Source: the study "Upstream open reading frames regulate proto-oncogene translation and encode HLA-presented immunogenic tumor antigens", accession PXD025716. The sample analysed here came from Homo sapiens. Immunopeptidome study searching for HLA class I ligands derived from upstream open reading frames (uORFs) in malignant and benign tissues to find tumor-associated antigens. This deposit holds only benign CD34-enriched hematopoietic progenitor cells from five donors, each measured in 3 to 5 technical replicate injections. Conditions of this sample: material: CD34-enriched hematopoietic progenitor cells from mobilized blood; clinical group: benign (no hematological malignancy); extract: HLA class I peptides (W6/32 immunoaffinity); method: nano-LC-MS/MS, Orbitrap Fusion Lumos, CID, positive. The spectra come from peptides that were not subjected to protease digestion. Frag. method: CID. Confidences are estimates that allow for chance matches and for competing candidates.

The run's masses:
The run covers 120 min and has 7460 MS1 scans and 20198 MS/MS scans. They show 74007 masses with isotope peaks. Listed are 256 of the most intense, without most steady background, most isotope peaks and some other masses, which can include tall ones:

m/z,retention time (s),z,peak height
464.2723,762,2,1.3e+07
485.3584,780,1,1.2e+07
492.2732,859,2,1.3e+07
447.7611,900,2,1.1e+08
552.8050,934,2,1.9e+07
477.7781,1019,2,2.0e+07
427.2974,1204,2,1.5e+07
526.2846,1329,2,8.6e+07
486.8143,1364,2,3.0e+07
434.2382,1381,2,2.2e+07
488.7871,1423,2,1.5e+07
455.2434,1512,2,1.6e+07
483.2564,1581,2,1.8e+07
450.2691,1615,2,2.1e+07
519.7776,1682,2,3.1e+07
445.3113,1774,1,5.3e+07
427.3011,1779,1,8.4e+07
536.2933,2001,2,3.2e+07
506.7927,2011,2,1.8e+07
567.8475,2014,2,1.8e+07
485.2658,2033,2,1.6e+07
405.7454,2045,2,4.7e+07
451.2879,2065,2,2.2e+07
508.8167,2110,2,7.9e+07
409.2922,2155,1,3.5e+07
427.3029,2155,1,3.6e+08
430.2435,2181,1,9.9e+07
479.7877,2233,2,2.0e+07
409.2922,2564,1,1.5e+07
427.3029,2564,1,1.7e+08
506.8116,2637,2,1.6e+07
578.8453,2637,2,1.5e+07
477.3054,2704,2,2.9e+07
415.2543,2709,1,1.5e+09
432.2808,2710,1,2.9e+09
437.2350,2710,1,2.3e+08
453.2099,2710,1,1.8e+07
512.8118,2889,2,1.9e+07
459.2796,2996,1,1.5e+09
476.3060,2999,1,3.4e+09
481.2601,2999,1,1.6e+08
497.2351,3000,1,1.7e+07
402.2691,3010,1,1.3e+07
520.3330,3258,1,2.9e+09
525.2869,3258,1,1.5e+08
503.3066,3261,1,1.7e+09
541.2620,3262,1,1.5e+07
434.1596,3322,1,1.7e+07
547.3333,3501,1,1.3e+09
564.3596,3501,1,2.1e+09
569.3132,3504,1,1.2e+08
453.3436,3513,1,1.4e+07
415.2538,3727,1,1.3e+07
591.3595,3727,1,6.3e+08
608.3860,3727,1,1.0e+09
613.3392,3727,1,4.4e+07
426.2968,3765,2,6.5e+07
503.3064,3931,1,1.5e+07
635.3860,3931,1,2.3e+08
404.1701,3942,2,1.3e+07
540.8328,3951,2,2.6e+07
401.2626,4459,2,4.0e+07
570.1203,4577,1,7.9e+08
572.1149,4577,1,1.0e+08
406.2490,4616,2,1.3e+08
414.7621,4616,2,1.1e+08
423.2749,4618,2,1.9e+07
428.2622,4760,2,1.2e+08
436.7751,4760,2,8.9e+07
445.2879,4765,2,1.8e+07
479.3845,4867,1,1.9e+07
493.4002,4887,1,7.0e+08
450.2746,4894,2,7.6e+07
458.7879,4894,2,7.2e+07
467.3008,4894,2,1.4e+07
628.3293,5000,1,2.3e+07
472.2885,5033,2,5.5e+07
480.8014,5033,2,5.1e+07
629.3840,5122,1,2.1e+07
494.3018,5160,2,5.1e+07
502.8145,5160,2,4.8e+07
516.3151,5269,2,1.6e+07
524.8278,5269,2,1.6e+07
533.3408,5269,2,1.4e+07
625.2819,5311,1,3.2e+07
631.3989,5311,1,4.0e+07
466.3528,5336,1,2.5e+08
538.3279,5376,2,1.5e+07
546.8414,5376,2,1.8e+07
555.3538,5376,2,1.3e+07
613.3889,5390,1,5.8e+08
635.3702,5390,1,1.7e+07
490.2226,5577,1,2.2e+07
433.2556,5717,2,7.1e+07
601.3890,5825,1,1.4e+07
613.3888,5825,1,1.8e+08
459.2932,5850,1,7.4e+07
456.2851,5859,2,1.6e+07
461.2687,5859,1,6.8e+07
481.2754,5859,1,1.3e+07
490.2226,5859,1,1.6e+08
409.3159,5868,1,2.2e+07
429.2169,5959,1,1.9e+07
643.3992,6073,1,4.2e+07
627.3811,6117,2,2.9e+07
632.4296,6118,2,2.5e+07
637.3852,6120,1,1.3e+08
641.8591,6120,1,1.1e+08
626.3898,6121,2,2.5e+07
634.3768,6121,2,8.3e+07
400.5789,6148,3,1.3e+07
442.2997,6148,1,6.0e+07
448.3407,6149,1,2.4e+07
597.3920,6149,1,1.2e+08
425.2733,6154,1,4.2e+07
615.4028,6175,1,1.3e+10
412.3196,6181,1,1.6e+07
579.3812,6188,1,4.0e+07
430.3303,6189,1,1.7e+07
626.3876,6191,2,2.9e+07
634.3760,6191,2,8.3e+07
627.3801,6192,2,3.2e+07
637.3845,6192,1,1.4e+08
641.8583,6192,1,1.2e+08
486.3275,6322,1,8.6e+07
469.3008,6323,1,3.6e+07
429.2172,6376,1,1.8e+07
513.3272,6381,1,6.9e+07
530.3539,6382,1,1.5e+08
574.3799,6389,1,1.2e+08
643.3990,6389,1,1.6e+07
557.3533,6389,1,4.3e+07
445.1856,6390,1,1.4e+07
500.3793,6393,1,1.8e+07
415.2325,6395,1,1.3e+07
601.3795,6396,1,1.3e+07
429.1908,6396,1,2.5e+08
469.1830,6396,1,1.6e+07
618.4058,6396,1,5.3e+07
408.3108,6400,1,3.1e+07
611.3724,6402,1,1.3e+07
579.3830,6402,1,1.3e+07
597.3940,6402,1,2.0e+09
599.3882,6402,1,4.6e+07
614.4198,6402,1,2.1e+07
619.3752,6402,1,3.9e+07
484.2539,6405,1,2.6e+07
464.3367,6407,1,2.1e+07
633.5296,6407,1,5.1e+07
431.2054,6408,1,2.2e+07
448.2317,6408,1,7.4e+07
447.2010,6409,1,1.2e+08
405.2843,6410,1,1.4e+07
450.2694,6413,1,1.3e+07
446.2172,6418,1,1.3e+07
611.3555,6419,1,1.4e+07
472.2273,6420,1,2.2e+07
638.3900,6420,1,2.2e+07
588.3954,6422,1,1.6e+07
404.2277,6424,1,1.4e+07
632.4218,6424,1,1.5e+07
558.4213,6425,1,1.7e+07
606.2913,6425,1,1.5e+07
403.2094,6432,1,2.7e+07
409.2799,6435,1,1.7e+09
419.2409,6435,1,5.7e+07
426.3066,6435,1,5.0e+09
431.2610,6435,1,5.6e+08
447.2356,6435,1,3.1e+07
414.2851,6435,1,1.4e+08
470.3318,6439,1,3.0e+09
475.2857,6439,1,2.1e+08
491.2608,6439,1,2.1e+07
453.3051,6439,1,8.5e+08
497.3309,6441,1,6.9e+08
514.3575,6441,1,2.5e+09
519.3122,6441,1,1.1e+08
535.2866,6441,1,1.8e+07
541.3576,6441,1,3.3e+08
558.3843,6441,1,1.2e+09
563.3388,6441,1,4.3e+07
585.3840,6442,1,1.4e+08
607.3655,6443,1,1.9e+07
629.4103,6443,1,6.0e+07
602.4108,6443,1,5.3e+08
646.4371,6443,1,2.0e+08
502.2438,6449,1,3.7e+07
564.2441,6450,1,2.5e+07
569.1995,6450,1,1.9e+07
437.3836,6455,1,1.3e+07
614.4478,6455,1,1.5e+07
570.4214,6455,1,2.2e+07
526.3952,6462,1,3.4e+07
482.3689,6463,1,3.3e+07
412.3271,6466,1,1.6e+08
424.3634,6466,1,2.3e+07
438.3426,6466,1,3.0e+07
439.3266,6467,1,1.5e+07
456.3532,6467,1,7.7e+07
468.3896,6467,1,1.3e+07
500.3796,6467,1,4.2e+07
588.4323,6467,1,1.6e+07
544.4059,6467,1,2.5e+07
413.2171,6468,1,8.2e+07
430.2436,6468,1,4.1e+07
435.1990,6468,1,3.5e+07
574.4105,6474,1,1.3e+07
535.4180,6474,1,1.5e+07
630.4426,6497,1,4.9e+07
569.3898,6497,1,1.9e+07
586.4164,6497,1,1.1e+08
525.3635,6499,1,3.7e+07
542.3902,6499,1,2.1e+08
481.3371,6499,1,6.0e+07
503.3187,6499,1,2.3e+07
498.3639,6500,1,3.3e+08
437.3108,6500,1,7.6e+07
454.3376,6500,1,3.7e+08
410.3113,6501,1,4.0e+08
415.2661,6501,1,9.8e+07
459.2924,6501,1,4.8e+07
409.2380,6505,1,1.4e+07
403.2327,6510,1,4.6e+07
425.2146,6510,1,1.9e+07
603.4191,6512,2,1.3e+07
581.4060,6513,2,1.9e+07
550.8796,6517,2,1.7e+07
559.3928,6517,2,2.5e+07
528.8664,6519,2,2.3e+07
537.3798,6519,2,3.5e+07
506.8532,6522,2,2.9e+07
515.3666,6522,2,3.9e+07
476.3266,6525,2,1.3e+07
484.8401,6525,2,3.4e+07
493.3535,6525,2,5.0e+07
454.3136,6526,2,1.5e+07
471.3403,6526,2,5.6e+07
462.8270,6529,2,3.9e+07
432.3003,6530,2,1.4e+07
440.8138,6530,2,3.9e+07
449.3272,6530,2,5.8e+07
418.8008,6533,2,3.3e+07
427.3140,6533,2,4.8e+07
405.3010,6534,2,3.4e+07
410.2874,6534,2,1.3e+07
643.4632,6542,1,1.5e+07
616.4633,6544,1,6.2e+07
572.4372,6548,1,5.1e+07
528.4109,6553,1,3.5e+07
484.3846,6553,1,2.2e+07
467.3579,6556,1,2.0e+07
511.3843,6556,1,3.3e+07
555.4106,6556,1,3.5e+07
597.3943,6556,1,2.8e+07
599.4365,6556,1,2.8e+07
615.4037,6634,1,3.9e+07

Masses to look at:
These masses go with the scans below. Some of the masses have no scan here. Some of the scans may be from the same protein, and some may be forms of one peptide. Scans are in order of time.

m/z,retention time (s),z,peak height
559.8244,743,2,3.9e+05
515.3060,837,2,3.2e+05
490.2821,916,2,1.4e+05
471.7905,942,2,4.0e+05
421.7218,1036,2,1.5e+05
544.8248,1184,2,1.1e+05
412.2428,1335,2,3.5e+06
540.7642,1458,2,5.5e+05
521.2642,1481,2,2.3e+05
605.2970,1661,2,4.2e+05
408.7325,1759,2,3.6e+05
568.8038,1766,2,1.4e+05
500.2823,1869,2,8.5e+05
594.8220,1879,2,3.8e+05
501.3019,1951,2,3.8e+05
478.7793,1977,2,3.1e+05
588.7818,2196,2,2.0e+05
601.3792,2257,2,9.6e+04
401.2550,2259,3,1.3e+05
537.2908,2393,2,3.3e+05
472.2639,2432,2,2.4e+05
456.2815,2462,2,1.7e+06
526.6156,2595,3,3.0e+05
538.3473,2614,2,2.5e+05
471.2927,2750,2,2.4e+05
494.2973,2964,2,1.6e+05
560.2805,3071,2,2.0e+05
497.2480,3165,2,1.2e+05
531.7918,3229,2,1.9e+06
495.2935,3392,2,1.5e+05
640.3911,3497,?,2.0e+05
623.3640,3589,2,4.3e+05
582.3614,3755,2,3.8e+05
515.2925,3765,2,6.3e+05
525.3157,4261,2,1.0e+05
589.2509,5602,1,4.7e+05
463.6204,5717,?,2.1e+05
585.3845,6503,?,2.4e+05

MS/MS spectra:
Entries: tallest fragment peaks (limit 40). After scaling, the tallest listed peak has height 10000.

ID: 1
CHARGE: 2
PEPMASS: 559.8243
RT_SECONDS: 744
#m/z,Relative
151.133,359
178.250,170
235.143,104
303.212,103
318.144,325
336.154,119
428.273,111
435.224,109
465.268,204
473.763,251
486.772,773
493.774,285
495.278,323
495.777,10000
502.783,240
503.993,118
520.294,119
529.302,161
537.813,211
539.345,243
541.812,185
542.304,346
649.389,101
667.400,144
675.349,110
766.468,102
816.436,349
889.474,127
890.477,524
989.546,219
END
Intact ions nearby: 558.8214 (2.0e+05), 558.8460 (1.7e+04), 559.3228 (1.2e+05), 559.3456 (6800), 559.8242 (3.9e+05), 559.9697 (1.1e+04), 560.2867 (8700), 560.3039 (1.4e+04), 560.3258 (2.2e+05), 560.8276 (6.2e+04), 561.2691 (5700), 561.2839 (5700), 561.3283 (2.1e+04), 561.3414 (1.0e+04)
Annotation: 303.212 is y2; 336.154 is b3; 435.224 is b4; 816.436 is b7; 486.772 is b8++; 539.345 is y4-NH3; 667.400 is y5-NH3; 766.468 is y6-NH3; 465.268 is y7-NH3++; 318.144 is b3-H2O
Candidates, best first:
1. ATYVQPRRK | 0.90
Source protein: Cleavage and polyadenylation specificity factor subunit 2 (CPSF2, Q9P2I0)

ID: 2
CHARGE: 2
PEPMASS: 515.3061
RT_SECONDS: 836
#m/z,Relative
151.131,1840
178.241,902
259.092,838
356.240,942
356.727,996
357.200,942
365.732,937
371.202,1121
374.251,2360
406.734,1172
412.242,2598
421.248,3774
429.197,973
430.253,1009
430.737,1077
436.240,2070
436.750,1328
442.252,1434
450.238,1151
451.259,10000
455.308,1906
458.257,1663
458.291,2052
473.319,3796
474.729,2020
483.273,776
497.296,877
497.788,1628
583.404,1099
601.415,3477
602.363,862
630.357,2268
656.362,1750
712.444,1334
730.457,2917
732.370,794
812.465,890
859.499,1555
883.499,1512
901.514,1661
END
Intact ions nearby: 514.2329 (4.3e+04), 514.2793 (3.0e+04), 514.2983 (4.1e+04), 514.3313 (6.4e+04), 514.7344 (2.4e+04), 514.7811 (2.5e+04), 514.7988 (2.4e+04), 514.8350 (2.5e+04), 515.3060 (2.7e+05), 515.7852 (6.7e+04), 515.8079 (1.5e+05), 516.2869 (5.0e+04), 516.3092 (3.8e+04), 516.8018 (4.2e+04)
Annotation: 374.251 is y3; 473.319 is y4; 601.415 is y5; 730.457 is y6; 365.732 is y6++; 859.499 is y7; 430.253 is y7++; 429.197 is b4; 656.362 is b6; 812.465 is b7; 406.734 is b7++; 883.499 is b8; 442.252 is b8++; 356.240 is y3-H2O; 455.308 is y4-H2O; 712.444 is y6-H2O; 356.727 is y6-H2O++; 421.248 is y7-H2O++; 259.092 is int. EE
Candidates, best first:
1. GLEEKVRAK | 0.99
Source protein: Nuclear autoantigenic sperm protein (NASP, P49321)

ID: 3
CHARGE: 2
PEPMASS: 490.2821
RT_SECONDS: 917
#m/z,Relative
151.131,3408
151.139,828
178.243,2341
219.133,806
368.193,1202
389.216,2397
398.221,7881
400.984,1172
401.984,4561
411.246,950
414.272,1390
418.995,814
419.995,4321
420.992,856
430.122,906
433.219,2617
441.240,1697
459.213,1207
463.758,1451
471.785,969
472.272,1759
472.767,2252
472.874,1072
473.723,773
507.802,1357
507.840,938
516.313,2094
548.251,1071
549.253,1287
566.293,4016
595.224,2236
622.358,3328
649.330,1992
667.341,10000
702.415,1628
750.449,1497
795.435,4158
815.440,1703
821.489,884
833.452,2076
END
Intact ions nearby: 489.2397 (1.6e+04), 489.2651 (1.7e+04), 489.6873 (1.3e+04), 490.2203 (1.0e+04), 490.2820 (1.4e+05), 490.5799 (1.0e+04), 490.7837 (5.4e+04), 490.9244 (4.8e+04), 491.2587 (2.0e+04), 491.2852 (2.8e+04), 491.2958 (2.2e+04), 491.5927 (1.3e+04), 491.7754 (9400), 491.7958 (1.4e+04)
Annotation: 566.293 is y5; 667.341 is y6; 795.435 is y7; 398.221 is y7++; 414.272 is b4; 833.452 is b8; 649.330 is y6-H2O; 389.216 is y7-H2O++; 815.440 is b8-H2O
Candidates, best first:
1. ALKTGSFQK | 0.99
Source protein: Histone lysine demethylase PHF8 (PHF8, Q9UPP1)

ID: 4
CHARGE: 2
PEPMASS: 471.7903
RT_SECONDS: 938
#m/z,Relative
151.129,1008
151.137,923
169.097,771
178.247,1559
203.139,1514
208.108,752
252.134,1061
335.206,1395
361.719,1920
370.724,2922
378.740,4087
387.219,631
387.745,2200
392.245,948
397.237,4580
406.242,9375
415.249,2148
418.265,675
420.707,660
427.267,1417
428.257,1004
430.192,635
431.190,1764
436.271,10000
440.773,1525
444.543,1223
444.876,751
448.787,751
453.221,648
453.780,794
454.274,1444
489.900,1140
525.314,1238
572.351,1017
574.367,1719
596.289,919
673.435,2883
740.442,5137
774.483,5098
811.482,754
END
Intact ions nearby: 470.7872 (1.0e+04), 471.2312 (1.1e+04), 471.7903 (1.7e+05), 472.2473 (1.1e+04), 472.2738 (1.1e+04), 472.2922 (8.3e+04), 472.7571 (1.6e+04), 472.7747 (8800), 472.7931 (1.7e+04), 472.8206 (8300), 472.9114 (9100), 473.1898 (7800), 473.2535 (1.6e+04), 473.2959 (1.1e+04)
Annotation: 203.139 is y2; 418.265 is y4; 574.367 is y5; 673.435 is y6; 774.483 is y7; 387.745 is y7++; 436.271 is y8++; 169.097 is b2; 525.314 is b5; 740.442 is b7; 370.724 is b7++; 811.482 is b8; 406.242 is b8++; 378.740 is y7-H2O++; 427.267 is y8-H2O++; 252.134 is b3-H2O; 361.719 is b7-H2O++; 397.237 is b8-H2O++; 454.274 is int. PTVR
Candidates, best first:
1. APTVRSKAL | 0.99
Source protein: Condensin-2 complex subunit D3 (NCAPD3, P42695)

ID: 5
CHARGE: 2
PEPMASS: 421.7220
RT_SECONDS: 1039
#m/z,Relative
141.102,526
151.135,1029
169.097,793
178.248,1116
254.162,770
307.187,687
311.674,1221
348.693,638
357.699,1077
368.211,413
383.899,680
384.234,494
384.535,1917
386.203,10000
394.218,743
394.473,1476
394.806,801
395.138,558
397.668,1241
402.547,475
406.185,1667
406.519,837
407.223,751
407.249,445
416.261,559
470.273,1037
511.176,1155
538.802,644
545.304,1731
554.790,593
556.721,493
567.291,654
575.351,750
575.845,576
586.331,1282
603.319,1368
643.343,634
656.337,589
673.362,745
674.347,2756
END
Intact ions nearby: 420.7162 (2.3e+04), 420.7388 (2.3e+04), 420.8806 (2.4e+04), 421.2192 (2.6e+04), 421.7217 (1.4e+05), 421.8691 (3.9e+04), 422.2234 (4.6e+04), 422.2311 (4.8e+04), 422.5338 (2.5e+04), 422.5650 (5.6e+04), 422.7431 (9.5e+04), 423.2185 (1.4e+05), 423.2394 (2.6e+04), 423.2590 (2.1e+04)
Annotation: 416.261 is y4; 545.304 is y5; 674.347 is y6; 386.203 is y7++; 169.097 is b2; 656.337 is y6-H2O; 141.102 is a2
Candidates, best first:
1. APEEGRAL | 0.99
Source protein: Aldehyde dehydrogenase family 16 member A1 (ALDH16A1, Q8IZ83)

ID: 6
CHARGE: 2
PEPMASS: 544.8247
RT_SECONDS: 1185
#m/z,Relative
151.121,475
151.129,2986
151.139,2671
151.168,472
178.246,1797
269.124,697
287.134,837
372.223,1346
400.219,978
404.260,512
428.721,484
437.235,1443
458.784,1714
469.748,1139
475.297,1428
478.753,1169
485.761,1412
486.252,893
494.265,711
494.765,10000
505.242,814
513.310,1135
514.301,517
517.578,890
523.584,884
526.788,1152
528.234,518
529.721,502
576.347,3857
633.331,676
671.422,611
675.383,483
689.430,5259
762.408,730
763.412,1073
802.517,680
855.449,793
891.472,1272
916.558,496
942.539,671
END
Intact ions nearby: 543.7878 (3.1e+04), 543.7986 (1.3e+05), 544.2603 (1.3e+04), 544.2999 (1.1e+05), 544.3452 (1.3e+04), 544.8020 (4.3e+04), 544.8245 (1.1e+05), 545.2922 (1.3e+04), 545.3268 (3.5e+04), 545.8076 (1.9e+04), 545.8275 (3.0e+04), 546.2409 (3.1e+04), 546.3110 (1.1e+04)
Annotation: 404.260 is y3; 475.297 is y4; 576.347 is y5; 689.430 is y6; 802.517 is y7; 916.558 is y8; 458.784 is y8++; 287.134 is b3; 400.219 is b4; 513.310 is b5; 942.539 is b9; 671.422 is y6-H2O; 269.124 is b3-H2O; 372.223 is a4
Candidates, best first:
1. ATNILTATRK | 0.99
Source protein: Arf-GAP with coiled-coil, ANK repeat and PH domain-containing protein 2 (ACAP2, Q15057)

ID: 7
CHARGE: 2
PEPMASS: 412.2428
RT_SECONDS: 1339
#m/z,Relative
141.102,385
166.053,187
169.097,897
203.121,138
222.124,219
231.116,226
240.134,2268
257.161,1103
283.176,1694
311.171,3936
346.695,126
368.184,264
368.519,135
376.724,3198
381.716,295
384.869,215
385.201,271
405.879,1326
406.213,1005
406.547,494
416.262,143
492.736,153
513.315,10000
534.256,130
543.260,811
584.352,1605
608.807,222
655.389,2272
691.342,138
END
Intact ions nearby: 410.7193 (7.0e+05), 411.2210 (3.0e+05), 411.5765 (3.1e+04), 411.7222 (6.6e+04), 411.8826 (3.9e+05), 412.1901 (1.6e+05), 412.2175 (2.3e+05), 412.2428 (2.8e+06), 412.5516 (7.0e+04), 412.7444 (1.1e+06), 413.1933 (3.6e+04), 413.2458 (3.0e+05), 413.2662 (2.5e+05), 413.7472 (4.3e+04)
Annotation: 416.262 is y4; 513.315 is y5; 257.161 is y5++; 584.352 is y6; 655.389 is y7; 376.724 is y8++; 169.097 is b2; 240.134 is b3; 311.171 is b4; 346.695 is b8++; 222.124 is b3-H2O; 141.102 is a2; 283.176 is a4
Candidates, best first:
1. APAAPGRAL | 0.50
2. APAAPGARL | 0.40
Source protein: T-cell acute lymphocytic leukemia protein 1 (TAL1, P17542), if the peptide is right

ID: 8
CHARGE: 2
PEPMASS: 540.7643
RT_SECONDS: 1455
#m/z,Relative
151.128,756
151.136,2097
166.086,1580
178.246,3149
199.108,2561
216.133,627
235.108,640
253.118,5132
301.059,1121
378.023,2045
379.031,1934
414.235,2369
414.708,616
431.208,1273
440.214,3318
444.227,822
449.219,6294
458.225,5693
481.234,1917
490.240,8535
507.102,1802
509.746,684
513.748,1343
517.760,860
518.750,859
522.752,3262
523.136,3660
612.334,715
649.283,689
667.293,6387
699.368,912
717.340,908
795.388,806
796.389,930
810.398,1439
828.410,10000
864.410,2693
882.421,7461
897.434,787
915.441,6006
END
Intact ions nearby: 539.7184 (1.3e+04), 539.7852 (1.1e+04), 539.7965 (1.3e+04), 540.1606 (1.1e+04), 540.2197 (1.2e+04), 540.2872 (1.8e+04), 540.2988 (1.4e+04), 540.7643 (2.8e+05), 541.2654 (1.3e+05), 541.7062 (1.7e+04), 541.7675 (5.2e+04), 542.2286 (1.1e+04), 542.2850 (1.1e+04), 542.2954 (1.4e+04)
Annotation: 166.086 is y1; 253.118 is y2; 667.293 is y6; 795.388 is y7; 882.421 is y8; 490.240 is y9++; 199.108 is b2; 414.235 is b4; 612.334 is b6; 699.368 is b7; 828.410 is b8; 414.708 is b8++; 915.441 is b9; 458.225 is b9++; 235.108 is y2-H2O; 649.283 is y6-H2O; 864.410 is y8-H2O; 481.234 is y9-H2O++; 810.398 is b8-H2O; 897.434 is b9-H2O; 449.219 is b9-H2O++; 216.133 is int. SK
Candidates, best first:
1. TPSKPTSESF | 0.99
Source protein: Dedicator of cytokinesis protein 2 (DOCK2, Q92608)

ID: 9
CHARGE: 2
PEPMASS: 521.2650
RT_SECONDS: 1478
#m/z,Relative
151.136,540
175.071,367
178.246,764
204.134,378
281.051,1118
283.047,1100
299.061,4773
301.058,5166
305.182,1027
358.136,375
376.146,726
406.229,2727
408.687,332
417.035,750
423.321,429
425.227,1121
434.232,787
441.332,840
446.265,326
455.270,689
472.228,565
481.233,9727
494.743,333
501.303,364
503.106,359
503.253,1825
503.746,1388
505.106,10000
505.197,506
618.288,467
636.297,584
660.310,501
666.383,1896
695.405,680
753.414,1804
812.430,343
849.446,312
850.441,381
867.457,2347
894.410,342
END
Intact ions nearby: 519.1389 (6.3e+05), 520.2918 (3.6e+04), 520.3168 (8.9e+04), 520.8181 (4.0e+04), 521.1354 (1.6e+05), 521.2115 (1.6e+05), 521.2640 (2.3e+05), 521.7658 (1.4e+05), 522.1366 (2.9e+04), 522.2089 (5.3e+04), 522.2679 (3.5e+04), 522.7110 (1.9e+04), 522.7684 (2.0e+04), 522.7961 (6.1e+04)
Annotation: 204.134 is y2; 305.182 is y3; 406.229 is y4; 666.383 is y6; 753.414 is y7; 867.457 is y8; 434.232 is y8++; 175.071 is b2; 376.146 is b4; 636.297 is b6; 501.303 is y5-H2O; 849.446 is y8-H2O; 425.227 is y8-H2O++; 358.136 is b4-H2O; 618.288 is b6-H2O
Candidates, best first:
1. SSNSFITTGK | 0.99
Source protein: Lipopolysaccharide-responsive and beige-like anchor protein (LRBA, P50851)

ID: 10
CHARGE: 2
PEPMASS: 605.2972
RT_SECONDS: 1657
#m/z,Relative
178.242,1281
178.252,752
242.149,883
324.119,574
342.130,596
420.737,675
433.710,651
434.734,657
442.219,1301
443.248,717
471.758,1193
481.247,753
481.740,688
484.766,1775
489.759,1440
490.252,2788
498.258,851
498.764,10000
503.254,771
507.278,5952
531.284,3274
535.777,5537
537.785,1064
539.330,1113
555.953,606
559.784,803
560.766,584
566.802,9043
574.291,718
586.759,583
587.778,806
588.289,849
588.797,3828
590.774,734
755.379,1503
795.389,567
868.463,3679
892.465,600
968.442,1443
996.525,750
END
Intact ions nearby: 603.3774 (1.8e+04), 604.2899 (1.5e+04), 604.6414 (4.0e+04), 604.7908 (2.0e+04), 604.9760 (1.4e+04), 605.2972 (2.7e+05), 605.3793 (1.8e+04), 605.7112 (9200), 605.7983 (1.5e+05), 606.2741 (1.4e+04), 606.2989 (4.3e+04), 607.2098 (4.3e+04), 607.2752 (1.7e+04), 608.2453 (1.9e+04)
Annotation: no ion series assigned
Candidates, best first: no peptide assigned

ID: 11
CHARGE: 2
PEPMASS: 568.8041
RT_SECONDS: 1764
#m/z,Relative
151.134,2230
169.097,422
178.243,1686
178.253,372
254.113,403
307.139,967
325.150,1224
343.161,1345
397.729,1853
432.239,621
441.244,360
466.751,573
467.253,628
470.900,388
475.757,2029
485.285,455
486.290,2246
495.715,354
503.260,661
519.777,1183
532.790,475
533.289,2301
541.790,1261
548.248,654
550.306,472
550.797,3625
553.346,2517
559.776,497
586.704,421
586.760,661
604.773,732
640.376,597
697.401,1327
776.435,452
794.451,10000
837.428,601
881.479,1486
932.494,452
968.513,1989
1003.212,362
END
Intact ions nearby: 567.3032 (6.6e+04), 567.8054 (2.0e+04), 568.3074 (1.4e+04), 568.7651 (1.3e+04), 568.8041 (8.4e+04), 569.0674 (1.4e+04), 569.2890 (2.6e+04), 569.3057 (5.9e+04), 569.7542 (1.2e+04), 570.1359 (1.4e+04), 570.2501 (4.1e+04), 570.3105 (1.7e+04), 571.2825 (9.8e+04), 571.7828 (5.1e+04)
Annotation: 553.346 is y5; 640.376 is y6; 697.401 is y7; 794.451 is y8; 397.729 is y8++; 881.479 is y9; 441.244 is y9++; 968.513 is y10; 533.289 is y11++; 169.097 is b2; 343.161 is b4; 837.428 is b9; 503.260 is b11++; 776.435 is y8-H2O; 432.239 is y9-H2O++; 475.757 is y10-H2O++; 325.150 is b4-H2O
Candidates, best first:
1. APSSPGSPRPAL | 0.99
Source protein: DNA replication factor Cdt1 (CDT1, Q9H211)

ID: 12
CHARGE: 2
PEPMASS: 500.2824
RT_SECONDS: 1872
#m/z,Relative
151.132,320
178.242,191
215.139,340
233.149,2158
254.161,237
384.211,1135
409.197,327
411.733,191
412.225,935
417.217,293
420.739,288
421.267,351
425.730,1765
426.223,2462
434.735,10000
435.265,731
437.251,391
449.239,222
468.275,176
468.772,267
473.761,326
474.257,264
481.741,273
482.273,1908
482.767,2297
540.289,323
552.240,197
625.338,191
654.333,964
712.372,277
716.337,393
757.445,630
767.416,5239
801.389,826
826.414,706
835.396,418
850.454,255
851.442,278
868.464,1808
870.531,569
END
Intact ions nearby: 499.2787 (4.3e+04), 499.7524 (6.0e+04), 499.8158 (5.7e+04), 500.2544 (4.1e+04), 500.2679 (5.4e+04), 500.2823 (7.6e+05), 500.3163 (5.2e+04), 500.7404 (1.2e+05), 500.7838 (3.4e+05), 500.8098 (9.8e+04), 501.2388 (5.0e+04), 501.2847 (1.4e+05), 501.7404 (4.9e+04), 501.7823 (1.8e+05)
Annotation: 233.149 is y2; 254.161 is b2; 540.289 is b5; 654.333 is b6; 767.416 is b7; 384.211 is b7++; 868.464 is b8; 434.735 is b8++; 215.139 is y2-H2O; 850.454 is b8-H2O; 851.442 is b8-NH3; 425.730 is b8-H2O++; 426.223 is b8-NH3++
Candidates, best first:
1. RPTNANLTL | 0.99
Source protein: Histone lysine demethylase PHF8 (PHF8, Q9UPP1)

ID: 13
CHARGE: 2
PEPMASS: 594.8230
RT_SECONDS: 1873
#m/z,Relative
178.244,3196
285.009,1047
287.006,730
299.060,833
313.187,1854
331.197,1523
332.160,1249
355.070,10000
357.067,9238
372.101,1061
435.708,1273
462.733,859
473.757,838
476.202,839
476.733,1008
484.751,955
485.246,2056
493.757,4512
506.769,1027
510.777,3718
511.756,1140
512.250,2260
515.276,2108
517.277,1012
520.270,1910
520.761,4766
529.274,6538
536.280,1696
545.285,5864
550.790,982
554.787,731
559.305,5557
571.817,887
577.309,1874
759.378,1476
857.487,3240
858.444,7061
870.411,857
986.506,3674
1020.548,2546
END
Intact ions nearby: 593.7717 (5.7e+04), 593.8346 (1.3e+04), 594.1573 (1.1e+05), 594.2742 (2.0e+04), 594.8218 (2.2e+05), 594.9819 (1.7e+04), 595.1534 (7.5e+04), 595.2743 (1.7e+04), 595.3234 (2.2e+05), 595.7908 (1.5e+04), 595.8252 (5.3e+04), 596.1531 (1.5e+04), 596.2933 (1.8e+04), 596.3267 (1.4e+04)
Annotation: 331.197 is y3; 857.487 is y8; 1020.548 is y9; 510.777 is y9++; 559.305 is y10++; 332.160 is b3; 517.277 is b5; 759.378 is b7; 858.444 is b8; 986.506 is b9; 493.757 is b9++; 529.274 is b10++; 313.187 is y3-H2O; 550.790 is y10-NH3++; 484.751 is b9-H2O++; 485.246 is b9-NH3++; 520.270 is b10-H2O++; 520.761 is b10-NH3++
Candidates, best first:
1. APYGKNQVQAL | 0.99
Source protein: DNA polymerase epsilon subunit 2 (POLE2, P56282)

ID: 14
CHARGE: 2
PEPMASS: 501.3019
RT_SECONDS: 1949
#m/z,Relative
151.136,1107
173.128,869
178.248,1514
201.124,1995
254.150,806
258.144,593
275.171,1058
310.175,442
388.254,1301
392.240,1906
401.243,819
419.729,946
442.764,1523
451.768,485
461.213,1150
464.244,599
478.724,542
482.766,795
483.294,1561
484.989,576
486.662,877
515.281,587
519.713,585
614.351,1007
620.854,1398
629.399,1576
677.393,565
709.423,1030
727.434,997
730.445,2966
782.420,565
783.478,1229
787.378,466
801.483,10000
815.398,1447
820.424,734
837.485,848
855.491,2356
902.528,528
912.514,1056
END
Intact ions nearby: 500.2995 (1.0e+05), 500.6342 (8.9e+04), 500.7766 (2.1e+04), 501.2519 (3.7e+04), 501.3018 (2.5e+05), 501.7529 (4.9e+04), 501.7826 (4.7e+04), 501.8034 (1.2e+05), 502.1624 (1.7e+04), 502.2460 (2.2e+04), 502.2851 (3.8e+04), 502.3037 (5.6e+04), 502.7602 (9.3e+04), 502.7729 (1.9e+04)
Annotation: 275.171 is y2; 388.254 is y3; 629.399 is y5; 730.445 is y6; 801.483 is y7; 401.243 is y7++; 902.528 is y8; 451.768 is y8++; 201.124 is b2; 614.351 is b6; 727.434 is b7; 855.491 is b8; 258.144 is y2-NH3; 783.478 is y7-H2O; 392.240 is y7-H2O++; 442.764 is y8-H2O++; 254.150 is b3-H2O; 709.423 is b7-H2O; 837.485 is b8-H2O; 173.128 is a2; 483.294 is int. QLIQ
Candidates, best first:
1. VTATQLIQK | 0.99
Source protein: Lipopolysaccharide-responsive and beige-like anchor protein (LRBA, P50851)

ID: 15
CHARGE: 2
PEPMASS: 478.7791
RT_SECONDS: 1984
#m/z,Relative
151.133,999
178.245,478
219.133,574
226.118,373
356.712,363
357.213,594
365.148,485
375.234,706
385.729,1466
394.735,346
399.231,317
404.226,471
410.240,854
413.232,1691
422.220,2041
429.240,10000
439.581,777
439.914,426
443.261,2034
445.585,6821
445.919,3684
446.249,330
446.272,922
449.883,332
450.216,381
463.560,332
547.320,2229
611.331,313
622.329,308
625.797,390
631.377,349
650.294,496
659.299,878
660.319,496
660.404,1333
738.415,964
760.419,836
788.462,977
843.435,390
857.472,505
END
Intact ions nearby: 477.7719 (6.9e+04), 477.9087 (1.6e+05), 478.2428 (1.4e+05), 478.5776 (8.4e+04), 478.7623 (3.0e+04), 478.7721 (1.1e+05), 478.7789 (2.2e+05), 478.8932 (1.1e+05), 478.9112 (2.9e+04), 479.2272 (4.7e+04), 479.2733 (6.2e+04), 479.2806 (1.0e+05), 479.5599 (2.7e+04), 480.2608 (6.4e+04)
Annotation: 375.234 is y3; 446.272 is y4; 547.320 is y5; 660.404 is y6; 788.462 is y7; 394.735 is y7++; 443.261 is y8++; 410.240 is b4; 413.232 is b8++; 385.729 is y7-H2O++; 404.226 is b8-H2O++; 226.118 is int. PQ
Candidates, best first:
1. APQLTASRL | 0.99
Source protein: DNA replication factor Cdt1 (CDT1, Q9H211)

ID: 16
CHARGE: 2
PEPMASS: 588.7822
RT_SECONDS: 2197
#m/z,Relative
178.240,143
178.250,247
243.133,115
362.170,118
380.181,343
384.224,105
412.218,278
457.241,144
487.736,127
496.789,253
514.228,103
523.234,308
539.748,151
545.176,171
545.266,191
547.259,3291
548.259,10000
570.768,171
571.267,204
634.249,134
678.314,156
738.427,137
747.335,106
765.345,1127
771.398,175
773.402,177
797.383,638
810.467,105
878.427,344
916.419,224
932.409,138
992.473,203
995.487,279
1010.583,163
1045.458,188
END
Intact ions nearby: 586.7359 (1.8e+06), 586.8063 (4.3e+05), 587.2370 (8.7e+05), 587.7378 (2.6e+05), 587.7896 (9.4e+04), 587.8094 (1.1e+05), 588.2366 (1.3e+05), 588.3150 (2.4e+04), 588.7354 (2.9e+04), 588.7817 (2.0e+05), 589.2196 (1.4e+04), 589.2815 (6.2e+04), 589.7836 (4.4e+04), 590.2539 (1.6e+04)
Annotation: 678.314 is y6; 765.345 is y7; 878.427 is y8; 992.473 is y9; 545.266 is y10++; 412.218 is b4; 916.419 is b9; 1045.458 is b10; 523.234 is b10++; 243.133 is y2-H2O; 747.335 is y7-H2O; 487.736 is y9-H2O++; 514.228 is b10-H2O++; 384.224 is a4
Candidates, best first:
1. SPNLSKCGEEL | 0.99
Source protein: 26S proteasome non-ATPase regulatory subunit 8 (PSMD8, P48556)

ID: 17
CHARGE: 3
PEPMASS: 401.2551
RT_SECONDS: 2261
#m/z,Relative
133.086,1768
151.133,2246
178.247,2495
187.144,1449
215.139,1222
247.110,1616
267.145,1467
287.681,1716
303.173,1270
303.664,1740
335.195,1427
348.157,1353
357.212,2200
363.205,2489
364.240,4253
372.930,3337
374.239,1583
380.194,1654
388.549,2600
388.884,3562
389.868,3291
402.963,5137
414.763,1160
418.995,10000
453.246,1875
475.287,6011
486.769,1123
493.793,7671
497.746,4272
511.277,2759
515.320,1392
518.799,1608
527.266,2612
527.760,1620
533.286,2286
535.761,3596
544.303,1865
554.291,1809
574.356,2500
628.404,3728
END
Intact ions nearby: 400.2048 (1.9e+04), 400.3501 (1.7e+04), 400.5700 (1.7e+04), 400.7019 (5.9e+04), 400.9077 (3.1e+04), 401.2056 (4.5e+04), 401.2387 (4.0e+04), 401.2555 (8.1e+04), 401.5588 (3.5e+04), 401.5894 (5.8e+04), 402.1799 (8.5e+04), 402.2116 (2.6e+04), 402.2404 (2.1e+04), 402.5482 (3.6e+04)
Annotation: 374.239 is y3; 475.287 is y4; 574.356 is y5; 287.681 is y5++; 515.320 is b5; 628.404 is b6; 364.240 is b7++; 414.763 is b8++; 357.212 is y3-NH3
Candidates, best first:
1. KVLSSLVTLNK | 0.90
Source protein: Rho guanine nucleotide exchange factor 7 (ARHGEF7, Q14155)

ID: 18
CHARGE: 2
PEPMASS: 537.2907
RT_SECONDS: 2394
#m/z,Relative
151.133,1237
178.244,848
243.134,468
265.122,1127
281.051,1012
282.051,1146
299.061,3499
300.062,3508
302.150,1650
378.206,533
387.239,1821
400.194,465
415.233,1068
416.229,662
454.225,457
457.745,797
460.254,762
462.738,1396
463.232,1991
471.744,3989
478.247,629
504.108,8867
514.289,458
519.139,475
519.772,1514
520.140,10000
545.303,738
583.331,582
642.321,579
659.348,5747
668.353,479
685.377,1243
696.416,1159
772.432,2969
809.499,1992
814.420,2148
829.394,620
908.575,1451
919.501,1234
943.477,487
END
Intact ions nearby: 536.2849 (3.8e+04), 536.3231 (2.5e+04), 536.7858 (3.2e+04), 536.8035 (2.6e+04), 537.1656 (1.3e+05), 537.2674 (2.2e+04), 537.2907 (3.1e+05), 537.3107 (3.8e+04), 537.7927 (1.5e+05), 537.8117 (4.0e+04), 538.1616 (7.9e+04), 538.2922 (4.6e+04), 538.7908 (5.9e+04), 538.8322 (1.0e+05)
Annotation: 545.303 is y4; 659.348 is y5; 772.432 is y6; 919.501 is y7; 460.254 is y7++; 302.150 is b3; 415.233 is b4; 685.377 is b6; 814.420 is b7; 471.744 is b8++; 243.134 is y2-NH3; 642.321 is y5-NH3; 378.206 is y6-NH3++; 668.353 is b6-NH3; 462.738 is b8-H2O++; 463.232 is b8-NH3++; 387.239 is a4; 400.194 is int. NRE
Candidates, best first:
1. GPFINREQL | 0.99
Source protein: S1 RNA-binding domain-containing protein 1 (SRBD1, Q8N5C6)

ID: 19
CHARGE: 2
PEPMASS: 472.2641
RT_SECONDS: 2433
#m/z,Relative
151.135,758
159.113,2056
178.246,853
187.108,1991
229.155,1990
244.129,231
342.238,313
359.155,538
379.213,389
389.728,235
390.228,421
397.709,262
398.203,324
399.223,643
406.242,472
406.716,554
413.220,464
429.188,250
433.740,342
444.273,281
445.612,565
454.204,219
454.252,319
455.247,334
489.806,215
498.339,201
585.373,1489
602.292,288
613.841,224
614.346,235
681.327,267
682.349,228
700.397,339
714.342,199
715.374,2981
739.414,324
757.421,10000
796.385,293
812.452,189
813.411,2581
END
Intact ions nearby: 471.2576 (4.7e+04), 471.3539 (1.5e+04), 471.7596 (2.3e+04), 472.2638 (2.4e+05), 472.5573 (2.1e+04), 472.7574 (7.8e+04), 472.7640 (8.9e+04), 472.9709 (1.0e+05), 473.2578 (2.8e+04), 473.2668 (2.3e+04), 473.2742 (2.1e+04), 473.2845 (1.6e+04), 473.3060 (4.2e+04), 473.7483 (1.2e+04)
Annotation: 229.155 is y2; 342.238 is y3; 498.339 is y4; 585.373 is y5; 700.397 is y6; 757.421 is y7; 379.213 is y7++; 187.108 is b2; 244.129 is b3; 359.155 is b4; 602.292 is b6; 715.374 is b7; 406.716 is b8++; 739.414 is y7-H2O; 397.709 is b8-H2O++; 398.203 is b8-NH3++; 159.113 is a2
Candidates, best first:
1. SVGDSRLPL | 0.99
Source protein: Actin-histidine N-methyltransferase (SETD3, Q86TU7)

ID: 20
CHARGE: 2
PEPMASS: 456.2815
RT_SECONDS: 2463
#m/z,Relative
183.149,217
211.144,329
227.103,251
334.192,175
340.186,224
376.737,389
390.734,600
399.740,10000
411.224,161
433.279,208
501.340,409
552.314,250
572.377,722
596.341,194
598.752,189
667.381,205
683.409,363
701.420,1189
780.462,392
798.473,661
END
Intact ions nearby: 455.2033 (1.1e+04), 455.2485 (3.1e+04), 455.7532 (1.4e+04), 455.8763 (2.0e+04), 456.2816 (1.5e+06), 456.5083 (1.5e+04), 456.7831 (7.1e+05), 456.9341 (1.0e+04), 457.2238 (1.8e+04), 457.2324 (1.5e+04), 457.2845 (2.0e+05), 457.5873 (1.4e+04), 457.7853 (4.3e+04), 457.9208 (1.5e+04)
Annotation: 501.340 is y5; 572.377 is y6; 701.420 is y7; 798.473 is y8; 399.740 is y8++; 211.144 is b2; 340.186 is b3; 411.224 is b4; 596.341 is b6; 667.381 is b7; 334.192 is b7++; 780.462 is b8; 390.734 is b8++; 683.409 is y7-H2O; 183.149 is a2; 227.103 is int. PE
Candidates, best first:
1. IPEAGKALL | 0.99
Source protein: Protein unc-13 homolog D (UNC13D, Q70J99)

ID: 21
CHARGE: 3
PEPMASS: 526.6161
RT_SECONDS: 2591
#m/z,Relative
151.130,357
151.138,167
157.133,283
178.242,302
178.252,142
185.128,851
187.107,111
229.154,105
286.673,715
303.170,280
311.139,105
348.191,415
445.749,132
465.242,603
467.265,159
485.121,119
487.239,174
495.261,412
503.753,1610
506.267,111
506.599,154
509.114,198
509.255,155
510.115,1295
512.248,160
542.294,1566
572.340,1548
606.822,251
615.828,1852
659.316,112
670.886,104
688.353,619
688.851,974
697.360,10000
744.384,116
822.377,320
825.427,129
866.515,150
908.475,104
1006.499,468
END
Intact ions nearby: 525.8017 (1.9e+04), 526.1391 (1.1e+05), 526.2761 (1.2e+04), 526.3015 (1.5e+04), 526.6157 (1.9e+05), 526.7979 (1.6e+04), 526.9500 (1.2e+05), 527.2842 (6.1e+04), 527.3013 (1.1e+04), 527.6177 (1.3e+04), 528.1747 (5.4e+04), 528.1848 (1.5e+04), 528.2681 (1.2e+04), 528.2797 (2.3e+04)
Annotation: no ion series assigned
Candidates, best first: none found

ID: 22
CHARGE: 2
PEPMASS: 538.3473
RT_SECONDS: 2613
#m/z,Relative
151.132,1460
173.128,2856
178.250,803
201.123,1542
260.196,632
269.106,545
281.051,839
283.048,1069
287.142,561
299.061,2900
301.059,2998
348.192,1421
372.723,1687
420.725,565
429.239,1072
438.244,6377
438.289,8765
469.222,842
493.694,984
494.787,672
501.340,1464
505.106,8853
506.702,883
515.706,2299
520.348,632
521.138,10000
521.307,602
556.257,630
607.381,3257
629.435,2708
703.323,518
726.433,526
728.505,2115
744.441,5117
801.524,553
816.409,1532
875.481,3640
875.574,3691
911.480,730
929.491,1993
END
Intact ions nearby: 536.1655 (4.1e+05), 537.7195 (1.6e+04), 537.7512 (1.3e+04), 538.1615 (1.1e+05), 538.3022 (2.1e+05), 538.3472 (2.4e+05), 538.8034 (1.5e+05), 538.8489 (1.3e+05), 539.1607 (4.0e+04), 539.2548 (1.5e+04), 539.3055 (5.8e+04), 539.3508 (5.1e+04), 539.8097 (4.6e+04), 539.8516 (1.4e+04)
Annotation: 501.340 is y4; 629.435 is y5; 728.505 is y6; 875.574 is y7; 438.289 is y7++; 201.123 is b2; 348.192 is b3; 801.524 is b7; 173.128 is a2
Candidates, best first:
1. SIFVKILQK | 0.99
Source protein: Nuclear pore complex protein Nup133 (NUP133, Q8WUM0)
Probable co-eluting peptide: SLMHSFILK [z=2] - 260.196 is y2; 469.222 is b4; 520.348 is y4; 556.257 is b5; 607.381 is y5; 703.323 is b6; 744.441 is y6; 816.409 is b7; 875.481 is y7; 929.491 is b8

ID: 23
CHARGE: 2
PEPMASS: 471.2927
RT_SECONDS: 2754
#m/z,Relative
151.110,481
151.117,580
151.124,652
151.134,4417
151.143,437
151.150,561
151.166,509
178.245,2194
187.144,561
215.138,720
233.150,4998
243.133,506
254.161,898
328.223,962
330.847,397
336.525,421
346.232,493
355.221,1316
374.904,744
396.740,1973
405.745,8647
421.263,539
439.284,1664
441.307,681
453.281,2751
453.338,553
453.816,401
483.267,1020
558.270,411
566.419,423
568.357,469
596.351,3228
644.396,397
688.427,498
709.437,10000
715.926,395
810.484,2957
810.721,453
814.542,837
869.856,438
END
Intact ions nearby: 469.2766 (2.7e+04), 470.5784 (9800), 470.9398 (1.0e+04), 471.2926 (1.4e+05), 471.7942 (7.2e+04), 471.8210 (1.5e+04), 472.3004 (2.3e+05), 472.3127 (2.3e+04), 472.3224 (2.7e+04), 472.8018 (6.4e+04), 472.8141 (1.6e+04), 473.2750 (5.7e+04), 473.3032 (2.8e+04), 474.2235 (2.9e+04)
Annotation: 233.150 is y2; 346.232 is y3; 688.427 is y6; 254.161 is b2; 483.267 is b4; 596.351 is b5; 709.437 is b6; 355.221 is b6++; 810.484 is b7; 405.745 is b7++; 215.138 is y2-H2O; 328.223 is y3-H2O; 441.307 is y4-H2O; 396.740 is b7-H2O++; 568.357 is a5
Candidates, best first:
1. RPTQLLTL | 0.50
2. RAASPIITL | 0.50
Source protein: Globoside alpha-1,3-N-acetylgalactosaminyltransferase 1 (GBGT1, Q8N5D6), if the peptide is right

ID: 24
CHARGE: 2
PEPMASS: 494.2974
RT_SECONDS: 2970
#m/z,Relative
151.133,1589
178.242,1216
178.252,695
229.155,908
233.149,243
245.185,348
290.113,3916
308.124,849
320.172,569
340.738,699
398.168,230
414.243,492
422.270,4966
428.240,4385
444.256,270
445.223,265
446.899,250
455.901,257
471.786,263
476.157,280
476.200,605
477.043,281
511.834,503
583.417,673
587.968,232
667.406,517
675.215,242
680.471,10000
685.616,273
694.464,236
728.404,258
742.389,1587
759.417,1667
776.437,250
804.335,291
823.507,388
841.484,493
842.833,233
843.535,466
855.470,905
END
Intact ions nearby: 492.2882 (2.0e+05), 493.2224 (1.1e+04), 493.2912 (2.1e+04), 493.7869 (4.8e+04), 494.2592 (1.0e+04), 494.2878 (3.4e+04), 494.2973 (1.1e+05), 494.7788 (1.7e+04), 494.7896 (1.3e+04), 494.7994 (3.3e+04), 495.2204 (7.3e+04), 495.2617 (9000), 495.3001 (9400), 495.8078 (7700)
Annotation: 583.417 is y5; 680.471 is y6; 340.738 is y6++; 843.535 is y7; 422.270 is y7++; 308.124 is b3; 728.404 is b7; 841.484 is b8; 290.113 is b3-H2O
Candidates, best first:
1. GSYPPLLLK | 0.99
Source protein: Serine/threonine-protein kinase haspin (HASPIN, Q8TF76)

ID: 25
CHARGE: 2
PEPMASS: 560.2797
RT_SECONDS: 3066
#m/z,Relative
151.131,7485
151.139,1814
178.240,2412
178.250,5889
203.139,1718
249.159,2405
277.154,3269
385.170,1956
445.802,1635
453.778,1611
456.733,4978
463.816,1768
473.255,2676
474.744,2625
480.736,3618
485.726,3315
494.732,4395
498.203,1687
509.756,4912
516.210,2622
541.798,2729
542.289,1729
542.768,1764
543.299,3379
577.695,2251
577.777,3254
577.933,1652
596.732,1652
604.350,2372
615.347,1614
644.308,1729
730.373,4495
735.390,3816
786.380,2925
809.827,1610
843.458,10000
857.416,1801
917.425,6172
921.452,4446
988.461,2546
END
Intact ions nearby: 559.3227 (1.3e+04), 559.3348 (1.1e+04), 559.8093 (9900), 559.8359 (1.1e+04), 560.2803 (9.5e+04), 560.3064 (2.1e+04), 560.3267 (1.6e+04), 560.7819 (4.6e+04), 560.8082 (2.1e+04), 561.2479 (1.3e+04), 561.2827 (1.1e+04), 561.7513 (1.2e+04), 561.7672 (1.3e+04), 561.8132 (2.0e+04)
Annotation: 203.139 is y2; 604.350 is y6; 735.390 is y7; 921.452 is y9; 509.756 is y10++; 385.170 is b4; 516.210 is b5; 644.308 is b6; 786.380 is b8; 917.425 is b9; 988.461 is b10; 494.732 is b10++; 498.203 is b5-H2O; 485.726 is b10-H2O++
Candidates, best first:
1. TPDAMKAAMAL | 0.99
Source protein: Ferritin light chain (FTL, P02792)

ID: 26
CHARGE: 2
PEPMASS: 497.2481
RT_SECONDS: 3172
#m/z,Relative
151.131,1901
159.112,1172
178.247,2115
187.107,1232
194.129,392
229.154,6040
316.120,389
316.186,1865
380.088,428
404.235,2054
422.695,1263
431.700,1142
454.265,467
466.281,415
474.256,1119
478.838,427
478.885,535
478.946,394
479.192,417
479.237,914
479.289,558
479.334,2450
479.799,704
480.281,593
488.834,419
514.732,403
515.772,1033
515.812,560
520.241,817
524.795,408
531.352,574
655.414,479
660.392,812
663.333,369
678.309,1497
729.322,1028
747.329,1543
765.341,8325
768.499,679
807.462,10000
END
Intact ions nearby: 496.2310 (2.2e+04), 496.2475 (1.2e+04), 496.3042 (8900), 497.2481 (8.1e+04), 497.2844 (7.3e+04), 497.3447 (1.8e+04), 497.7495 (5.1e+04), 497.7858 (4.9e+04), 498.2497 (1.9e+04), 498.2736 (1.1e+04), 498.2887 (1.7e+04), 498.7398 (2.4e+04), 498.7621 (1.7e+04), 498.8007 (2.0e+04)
Annotation: 229.154 is y2; 316.186 is y3; 474.256 is y5; 520.241 is b5; 678.309 is b7; 765.341 is b8; 747.329 is b8-H2O
Candidates, best first:
1. SPFSTSASPL | 0.90
Source protein: Exportin-1 (XPO1, O14980)
Probable co-eluting peptide: SVFESLIAK [z=2] - 187.107 is b2; 531.352 is y5; 660.392 is y6; 663.333 is b6; 807.462 is y7

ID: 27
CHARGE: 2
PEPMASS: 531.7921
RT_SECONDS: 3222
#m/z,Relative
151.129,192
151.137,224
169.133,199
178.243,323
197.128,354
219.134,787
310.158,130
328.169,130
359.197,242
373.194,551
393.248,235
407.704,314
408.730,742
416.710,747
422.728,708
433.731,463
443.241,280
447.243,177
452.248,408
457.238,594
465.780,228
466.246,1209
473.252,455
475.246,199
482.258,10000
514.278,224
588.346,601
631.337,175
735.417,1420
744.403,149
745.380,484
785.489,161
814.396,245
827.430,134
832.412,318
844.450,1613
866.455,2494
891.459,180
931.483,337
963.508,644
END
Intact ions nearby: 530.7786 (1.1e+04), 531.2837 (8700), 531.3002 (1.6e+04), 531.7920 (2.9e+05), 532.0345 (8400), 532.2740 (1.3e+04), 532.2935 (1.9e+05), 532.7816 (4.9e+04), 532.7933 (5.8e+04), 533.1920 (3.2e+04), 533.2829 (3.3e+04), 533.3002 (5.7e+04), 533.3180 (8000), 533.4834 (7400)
Annotation: 219.134 is y2; 588.346 is y5; 735.417 is y6; 866.455 is y7; 433.731 is y7++; 963.508 is y8; 482.258 is y8++; 197.128 is b2; 328.169 is b3; 631.337 is b5; 745.380 is b6; 373.194 is b6++; 844.450 is b7; 422.728 is b7++; 931.483 is b8; 466.246 is b8++; 473.252 is y8-H2O++; 310.158 is b3-H2O; 827.430 is b7-NH3; 457.238 is b8-H2O++; 169.133 is a2
Candidates, best first:
1. VPMFRNVSL | 0.99
Source protein: Exportin-1 (XPO1, O14980)

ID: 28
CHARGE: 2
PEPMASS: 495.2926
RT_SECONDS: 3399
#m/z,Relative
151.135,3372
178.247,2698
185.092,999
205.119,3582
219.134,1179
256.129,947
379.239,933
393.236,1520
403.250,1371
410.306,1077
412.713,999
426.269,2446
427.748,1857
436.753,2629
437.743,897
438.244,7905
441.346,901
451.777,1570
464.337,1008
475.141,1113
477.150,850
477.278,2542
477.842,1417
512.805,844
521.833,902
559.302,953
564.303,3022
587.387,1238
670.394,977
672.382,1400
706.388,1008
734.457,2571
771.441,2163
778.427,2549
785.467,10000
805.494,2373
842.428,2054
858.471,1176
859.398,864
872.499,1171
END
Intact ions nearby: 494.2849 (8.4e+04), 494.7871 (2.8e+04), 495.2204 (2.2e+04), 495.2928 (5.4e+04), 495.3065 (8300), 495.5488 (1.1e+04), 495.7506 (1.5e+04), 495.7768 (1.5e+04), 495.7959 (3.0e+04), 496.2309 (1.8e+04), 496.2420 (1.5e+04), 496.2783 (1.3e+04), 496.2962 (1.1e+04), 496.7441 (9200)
Annotation: 205.119 is y2; 587.387 is y5; 734.457 is y6; 805.494 is y7; 403.250 is y7++; 451.777 is y8++; 185.092 is b2; 256.129 is b3; 559.302 is b5; 672.382 is b6; 785.467 is b7; 393.236 is b7++; 872.499 is b8; 436.753 is b8++; 427.748 is b8-H2O++
Candidates, best first:
1. SPAFRILSV | 0.99
Source protein: tRNA (guanine(26)-N(2))-dimethyltransferase (TRMT1, Q9NXH9)
Probable co-eluting peptide: KPSLPFTSL [z=2] - 219.134 is y2; 426.269 is b4; 564.303 is y5; 670.394 is b6; 771.441 is b7; 858.471 is b8

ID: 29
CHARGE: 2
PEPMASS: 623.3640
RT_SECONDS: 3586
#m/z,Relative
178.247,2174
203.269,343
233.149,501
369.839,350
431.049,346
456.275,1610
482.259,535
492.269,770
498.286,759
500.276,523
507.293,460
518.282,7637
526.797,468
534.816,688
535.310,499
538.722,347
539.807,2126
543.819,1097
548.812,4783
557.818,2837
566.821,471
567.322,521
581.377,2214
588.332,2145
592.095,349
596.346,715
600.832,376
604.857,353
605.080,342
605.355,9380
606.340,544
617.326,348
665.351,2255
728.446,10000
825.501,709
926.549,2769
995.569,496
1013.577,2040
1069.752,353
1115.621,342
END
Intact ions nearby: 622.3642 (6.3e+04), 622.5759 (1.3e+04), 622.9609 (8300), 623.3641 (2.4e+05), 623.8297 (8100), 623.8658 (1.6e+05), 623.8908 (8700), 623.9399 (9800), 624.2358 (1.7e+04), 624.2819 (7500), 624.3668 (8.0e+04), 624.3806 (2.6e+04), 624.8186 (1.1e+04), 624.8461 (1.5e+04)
Annotation: 233.149 is y2; 518.282 is y5; 665.351 is y6; 566.821 is y10++; 581.377 is b5; 728.446 is b6; 825.501 is b7; 926.549 is b8; 1013.577 is b9; 507.293 is b9++; 557.818 is b10++; 500.276 is y5-H2O; 1115.621 is y10-NH3; 995.569 is b9-H2O; 498.286 is b9-H2O++; 548.812 is b10-H2O++; 567.322 is y10++ isotope
Candidates, best first:
1. LPRTIFPTSTI | 0.99
Source protein: Protein SCAF11 (SCAF11, Q99590)

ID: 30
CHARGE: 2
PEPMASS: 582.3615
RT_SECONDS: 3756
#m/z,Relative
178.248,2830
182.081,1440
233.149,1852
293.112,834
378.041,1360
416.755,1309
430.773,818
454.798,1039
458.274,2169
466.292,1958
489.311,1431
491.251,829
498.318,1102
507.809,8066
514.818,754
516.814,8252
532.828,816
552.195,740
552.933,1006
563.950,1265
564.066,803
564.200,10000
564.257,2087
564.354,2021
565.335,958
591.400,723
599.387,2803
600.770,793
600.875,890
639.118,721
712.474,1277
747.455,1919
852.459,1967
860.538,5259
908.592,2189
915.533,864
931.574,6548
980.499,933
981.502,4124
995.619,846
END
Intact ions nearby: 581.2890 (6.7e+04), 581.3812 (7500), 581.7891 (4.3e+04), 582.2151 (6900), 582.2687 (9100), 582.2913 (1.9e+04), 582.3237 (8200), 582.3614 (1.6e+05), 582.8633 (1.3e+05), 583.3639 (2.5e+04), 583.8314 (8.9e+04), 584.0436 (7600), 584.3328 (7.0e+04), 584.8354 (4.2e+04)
Annotation: 233.149 is y2; 599.387 is y5; 712.474 is y6; 908.592 is y8; 454.798 is y8++; 995.619 is y9; 498.318 is y9++; 565.335 is b6; 931.574 is b9; 466.292 is b9++; 516.814 is b10++; 489.311 is y9-H2O++; 507.809 is b10-H2O++
Candidates, best first:
1. APSPVIPRLTL | 0.99
Source protein: Transcription initiation factor TFIID subunit 3 (TAF3, Q5VWG9)

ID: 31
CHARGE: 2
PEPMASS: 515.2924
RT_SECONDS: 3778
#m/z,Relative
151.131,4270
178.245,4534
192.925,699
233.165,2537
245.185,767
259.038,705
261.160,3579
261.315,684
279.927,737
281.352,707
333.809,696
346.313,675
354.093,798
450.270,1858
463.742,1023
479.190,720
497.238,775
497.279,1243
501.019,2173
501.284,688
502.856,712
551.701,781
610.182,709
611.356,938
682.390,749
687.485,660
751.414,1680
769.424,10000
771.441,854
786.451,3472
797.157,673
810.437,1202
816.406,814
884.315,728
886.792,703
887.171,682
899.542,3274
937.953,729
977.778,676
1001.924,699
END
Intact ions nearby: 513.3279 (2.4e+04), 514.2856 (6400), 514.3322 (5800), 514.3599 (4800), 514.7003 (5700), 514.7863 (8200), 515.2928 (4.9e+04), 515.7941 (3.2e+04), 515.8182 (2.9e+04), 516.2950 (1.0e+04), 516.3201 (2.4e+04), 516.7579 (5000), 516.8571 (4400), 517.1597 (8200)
Annotation: no ion series assigned
Candidates, best first: unidentified

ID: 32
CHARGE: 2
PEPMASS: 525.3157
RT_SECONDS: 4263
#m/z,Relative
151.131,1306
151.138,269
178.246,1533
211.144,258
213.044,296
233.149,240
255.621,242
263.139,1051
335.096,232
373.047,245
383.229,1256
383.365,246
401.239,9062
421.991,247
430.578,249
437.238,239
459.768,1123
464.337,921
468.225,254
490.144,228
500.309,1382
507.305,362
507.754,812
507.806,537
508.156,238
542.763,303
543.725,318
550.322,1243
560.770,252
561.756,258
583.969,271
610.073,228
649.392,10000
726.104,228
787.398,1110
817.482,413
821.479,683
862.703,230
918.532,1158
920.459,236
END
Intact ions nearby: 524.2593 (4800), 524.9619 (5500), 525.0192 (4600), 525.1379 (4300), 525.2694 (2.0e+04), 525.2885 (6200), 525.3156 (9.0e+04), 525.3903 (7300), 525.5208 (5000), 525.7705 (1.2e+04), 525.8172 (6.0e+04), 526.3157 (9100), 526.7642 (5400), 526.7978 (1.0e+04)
Annotation: 233.149 is y2; 401.239 is y4; 500.309 is y5; 211.144 is b2; 437.238 is b4; 550.322 is b5; 649.392 is b6; 817.482 is b8; 918.532 is b9; 383.229 is y4-H2O; 821.479 is y8-H2O
Candidates, best first:
1. LPPEIVPATL | 0.99
Source protein: Small ribosomal subunit protein eS10 (RPS10, P46783) (or a close relative)

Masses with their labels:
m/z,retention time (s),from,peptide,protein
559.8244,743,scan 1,ATYVQPRRK,CPSF2
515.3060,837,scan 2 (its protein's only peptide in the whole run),GLEEKVRAK,NASP (rests on one peptide)
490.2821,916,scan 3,ALKTGSFQK,PHF8
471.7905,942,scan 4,APTVRSKAL,NCAPD3
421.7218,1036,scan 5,APEEGRAL,ALDH16A1
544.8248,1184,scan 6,ATNILTATRK,ACAP2
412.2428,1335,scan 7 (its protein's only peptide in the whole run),APAAPGRAL (uncertain),"TAL1, if the peptide is right (rests on one peptide)"
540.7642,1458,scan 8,TPSKPTSESF,DOCK2
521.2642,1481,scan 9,SSNSFITTGK,LRBA
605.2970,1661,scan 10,no label,-
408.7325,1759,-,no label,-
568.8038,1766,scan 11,APSSPGSPRPAL,CDT1
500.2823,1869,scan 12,RPTNANLTL,PHF8
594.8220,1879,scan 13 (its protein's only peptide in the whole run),APYGKNQVQAL,POLE2 (rests on one peptide)
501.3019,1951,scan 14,VTATQLIQK,LRBA
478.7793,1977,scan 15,APQLTASRL,CDT1
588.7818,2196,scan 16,SPNLSKCGEEL,PSMD8
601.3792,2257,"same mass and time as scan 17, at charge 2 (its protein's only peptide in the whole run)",KVLSSLVTLNK,ARHGEF7 (rests on one peptide)
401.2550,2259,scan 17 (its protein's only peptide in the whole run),KVLSSLVTLNK,ARHGEF7 (rests on one peptide)
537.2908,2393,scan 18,GPFINREQL,SRBD1
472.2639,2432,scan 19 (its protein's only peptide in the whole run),SVGDSRLPL,SETD3 (rests on one peptide)
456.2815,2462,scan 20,IPEAGKALL,UNC13D
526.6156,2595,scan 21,no label,-
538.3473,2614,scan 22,SIFVKILQK,NUP133
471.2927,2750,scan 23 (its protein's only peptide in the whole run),RPTQLLTL (uncertain),"GBGT1, if the peptide is right (rests on one peptide)"
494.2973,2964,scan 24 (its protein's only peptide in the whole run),GSYPPLLLK,HASPIN (rests on one peptide)
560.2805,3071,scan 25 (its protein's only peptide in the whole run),TPDAMKAAMAL,FTL (rests on one peptide)
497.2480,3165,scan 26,SPFSTSASPL,XPO1
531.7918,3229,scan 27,VPMFRNVSL,XPO1
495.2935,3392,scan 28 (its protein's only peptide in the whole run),SPAFRILSV,TRMT1 (rests on one peptide)
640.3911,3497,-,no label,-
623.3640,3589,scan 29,LPRTIFPTSTI,SCAF11
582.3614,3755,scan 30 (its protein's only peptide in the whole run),APSPVIPRLTL,TAF3 (rests on one peptide)
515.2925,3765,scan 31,no label,-
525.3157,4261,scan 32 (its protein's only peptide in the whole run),LPPEIVPATL,RPS10 (or a close relative) (rests on one peptide)
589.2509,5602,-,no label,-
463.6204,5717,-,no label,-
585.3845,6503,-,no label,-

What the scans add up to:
- Scans 3 and 12: 2 peptides of Histone lysine demethylase PHF8 (PHF8, Q9UPP1). These scans cover residues 306-314 and 568-576 of its 1060 residues.
- Scans 9 and 14: 2 peptides of Lipopolysaccharide-responsive and beige-like anchor protein (LRBA, P50851). These scans cover residues 1061-1070 and 1948-1956 of its 2863 residues.
- Scans 11 and 15: 2 peptides of DNA replication factor Cdt1 (CDT1, Q9H211). These scans cover residues 283-291 and 388-399 of its 546 residues.
- Scans 26 and 27: 2 peptides of Exportin-1 (XPO1, O14980). These scans cover residues 257-265 and 384-393 of its 1071 residues.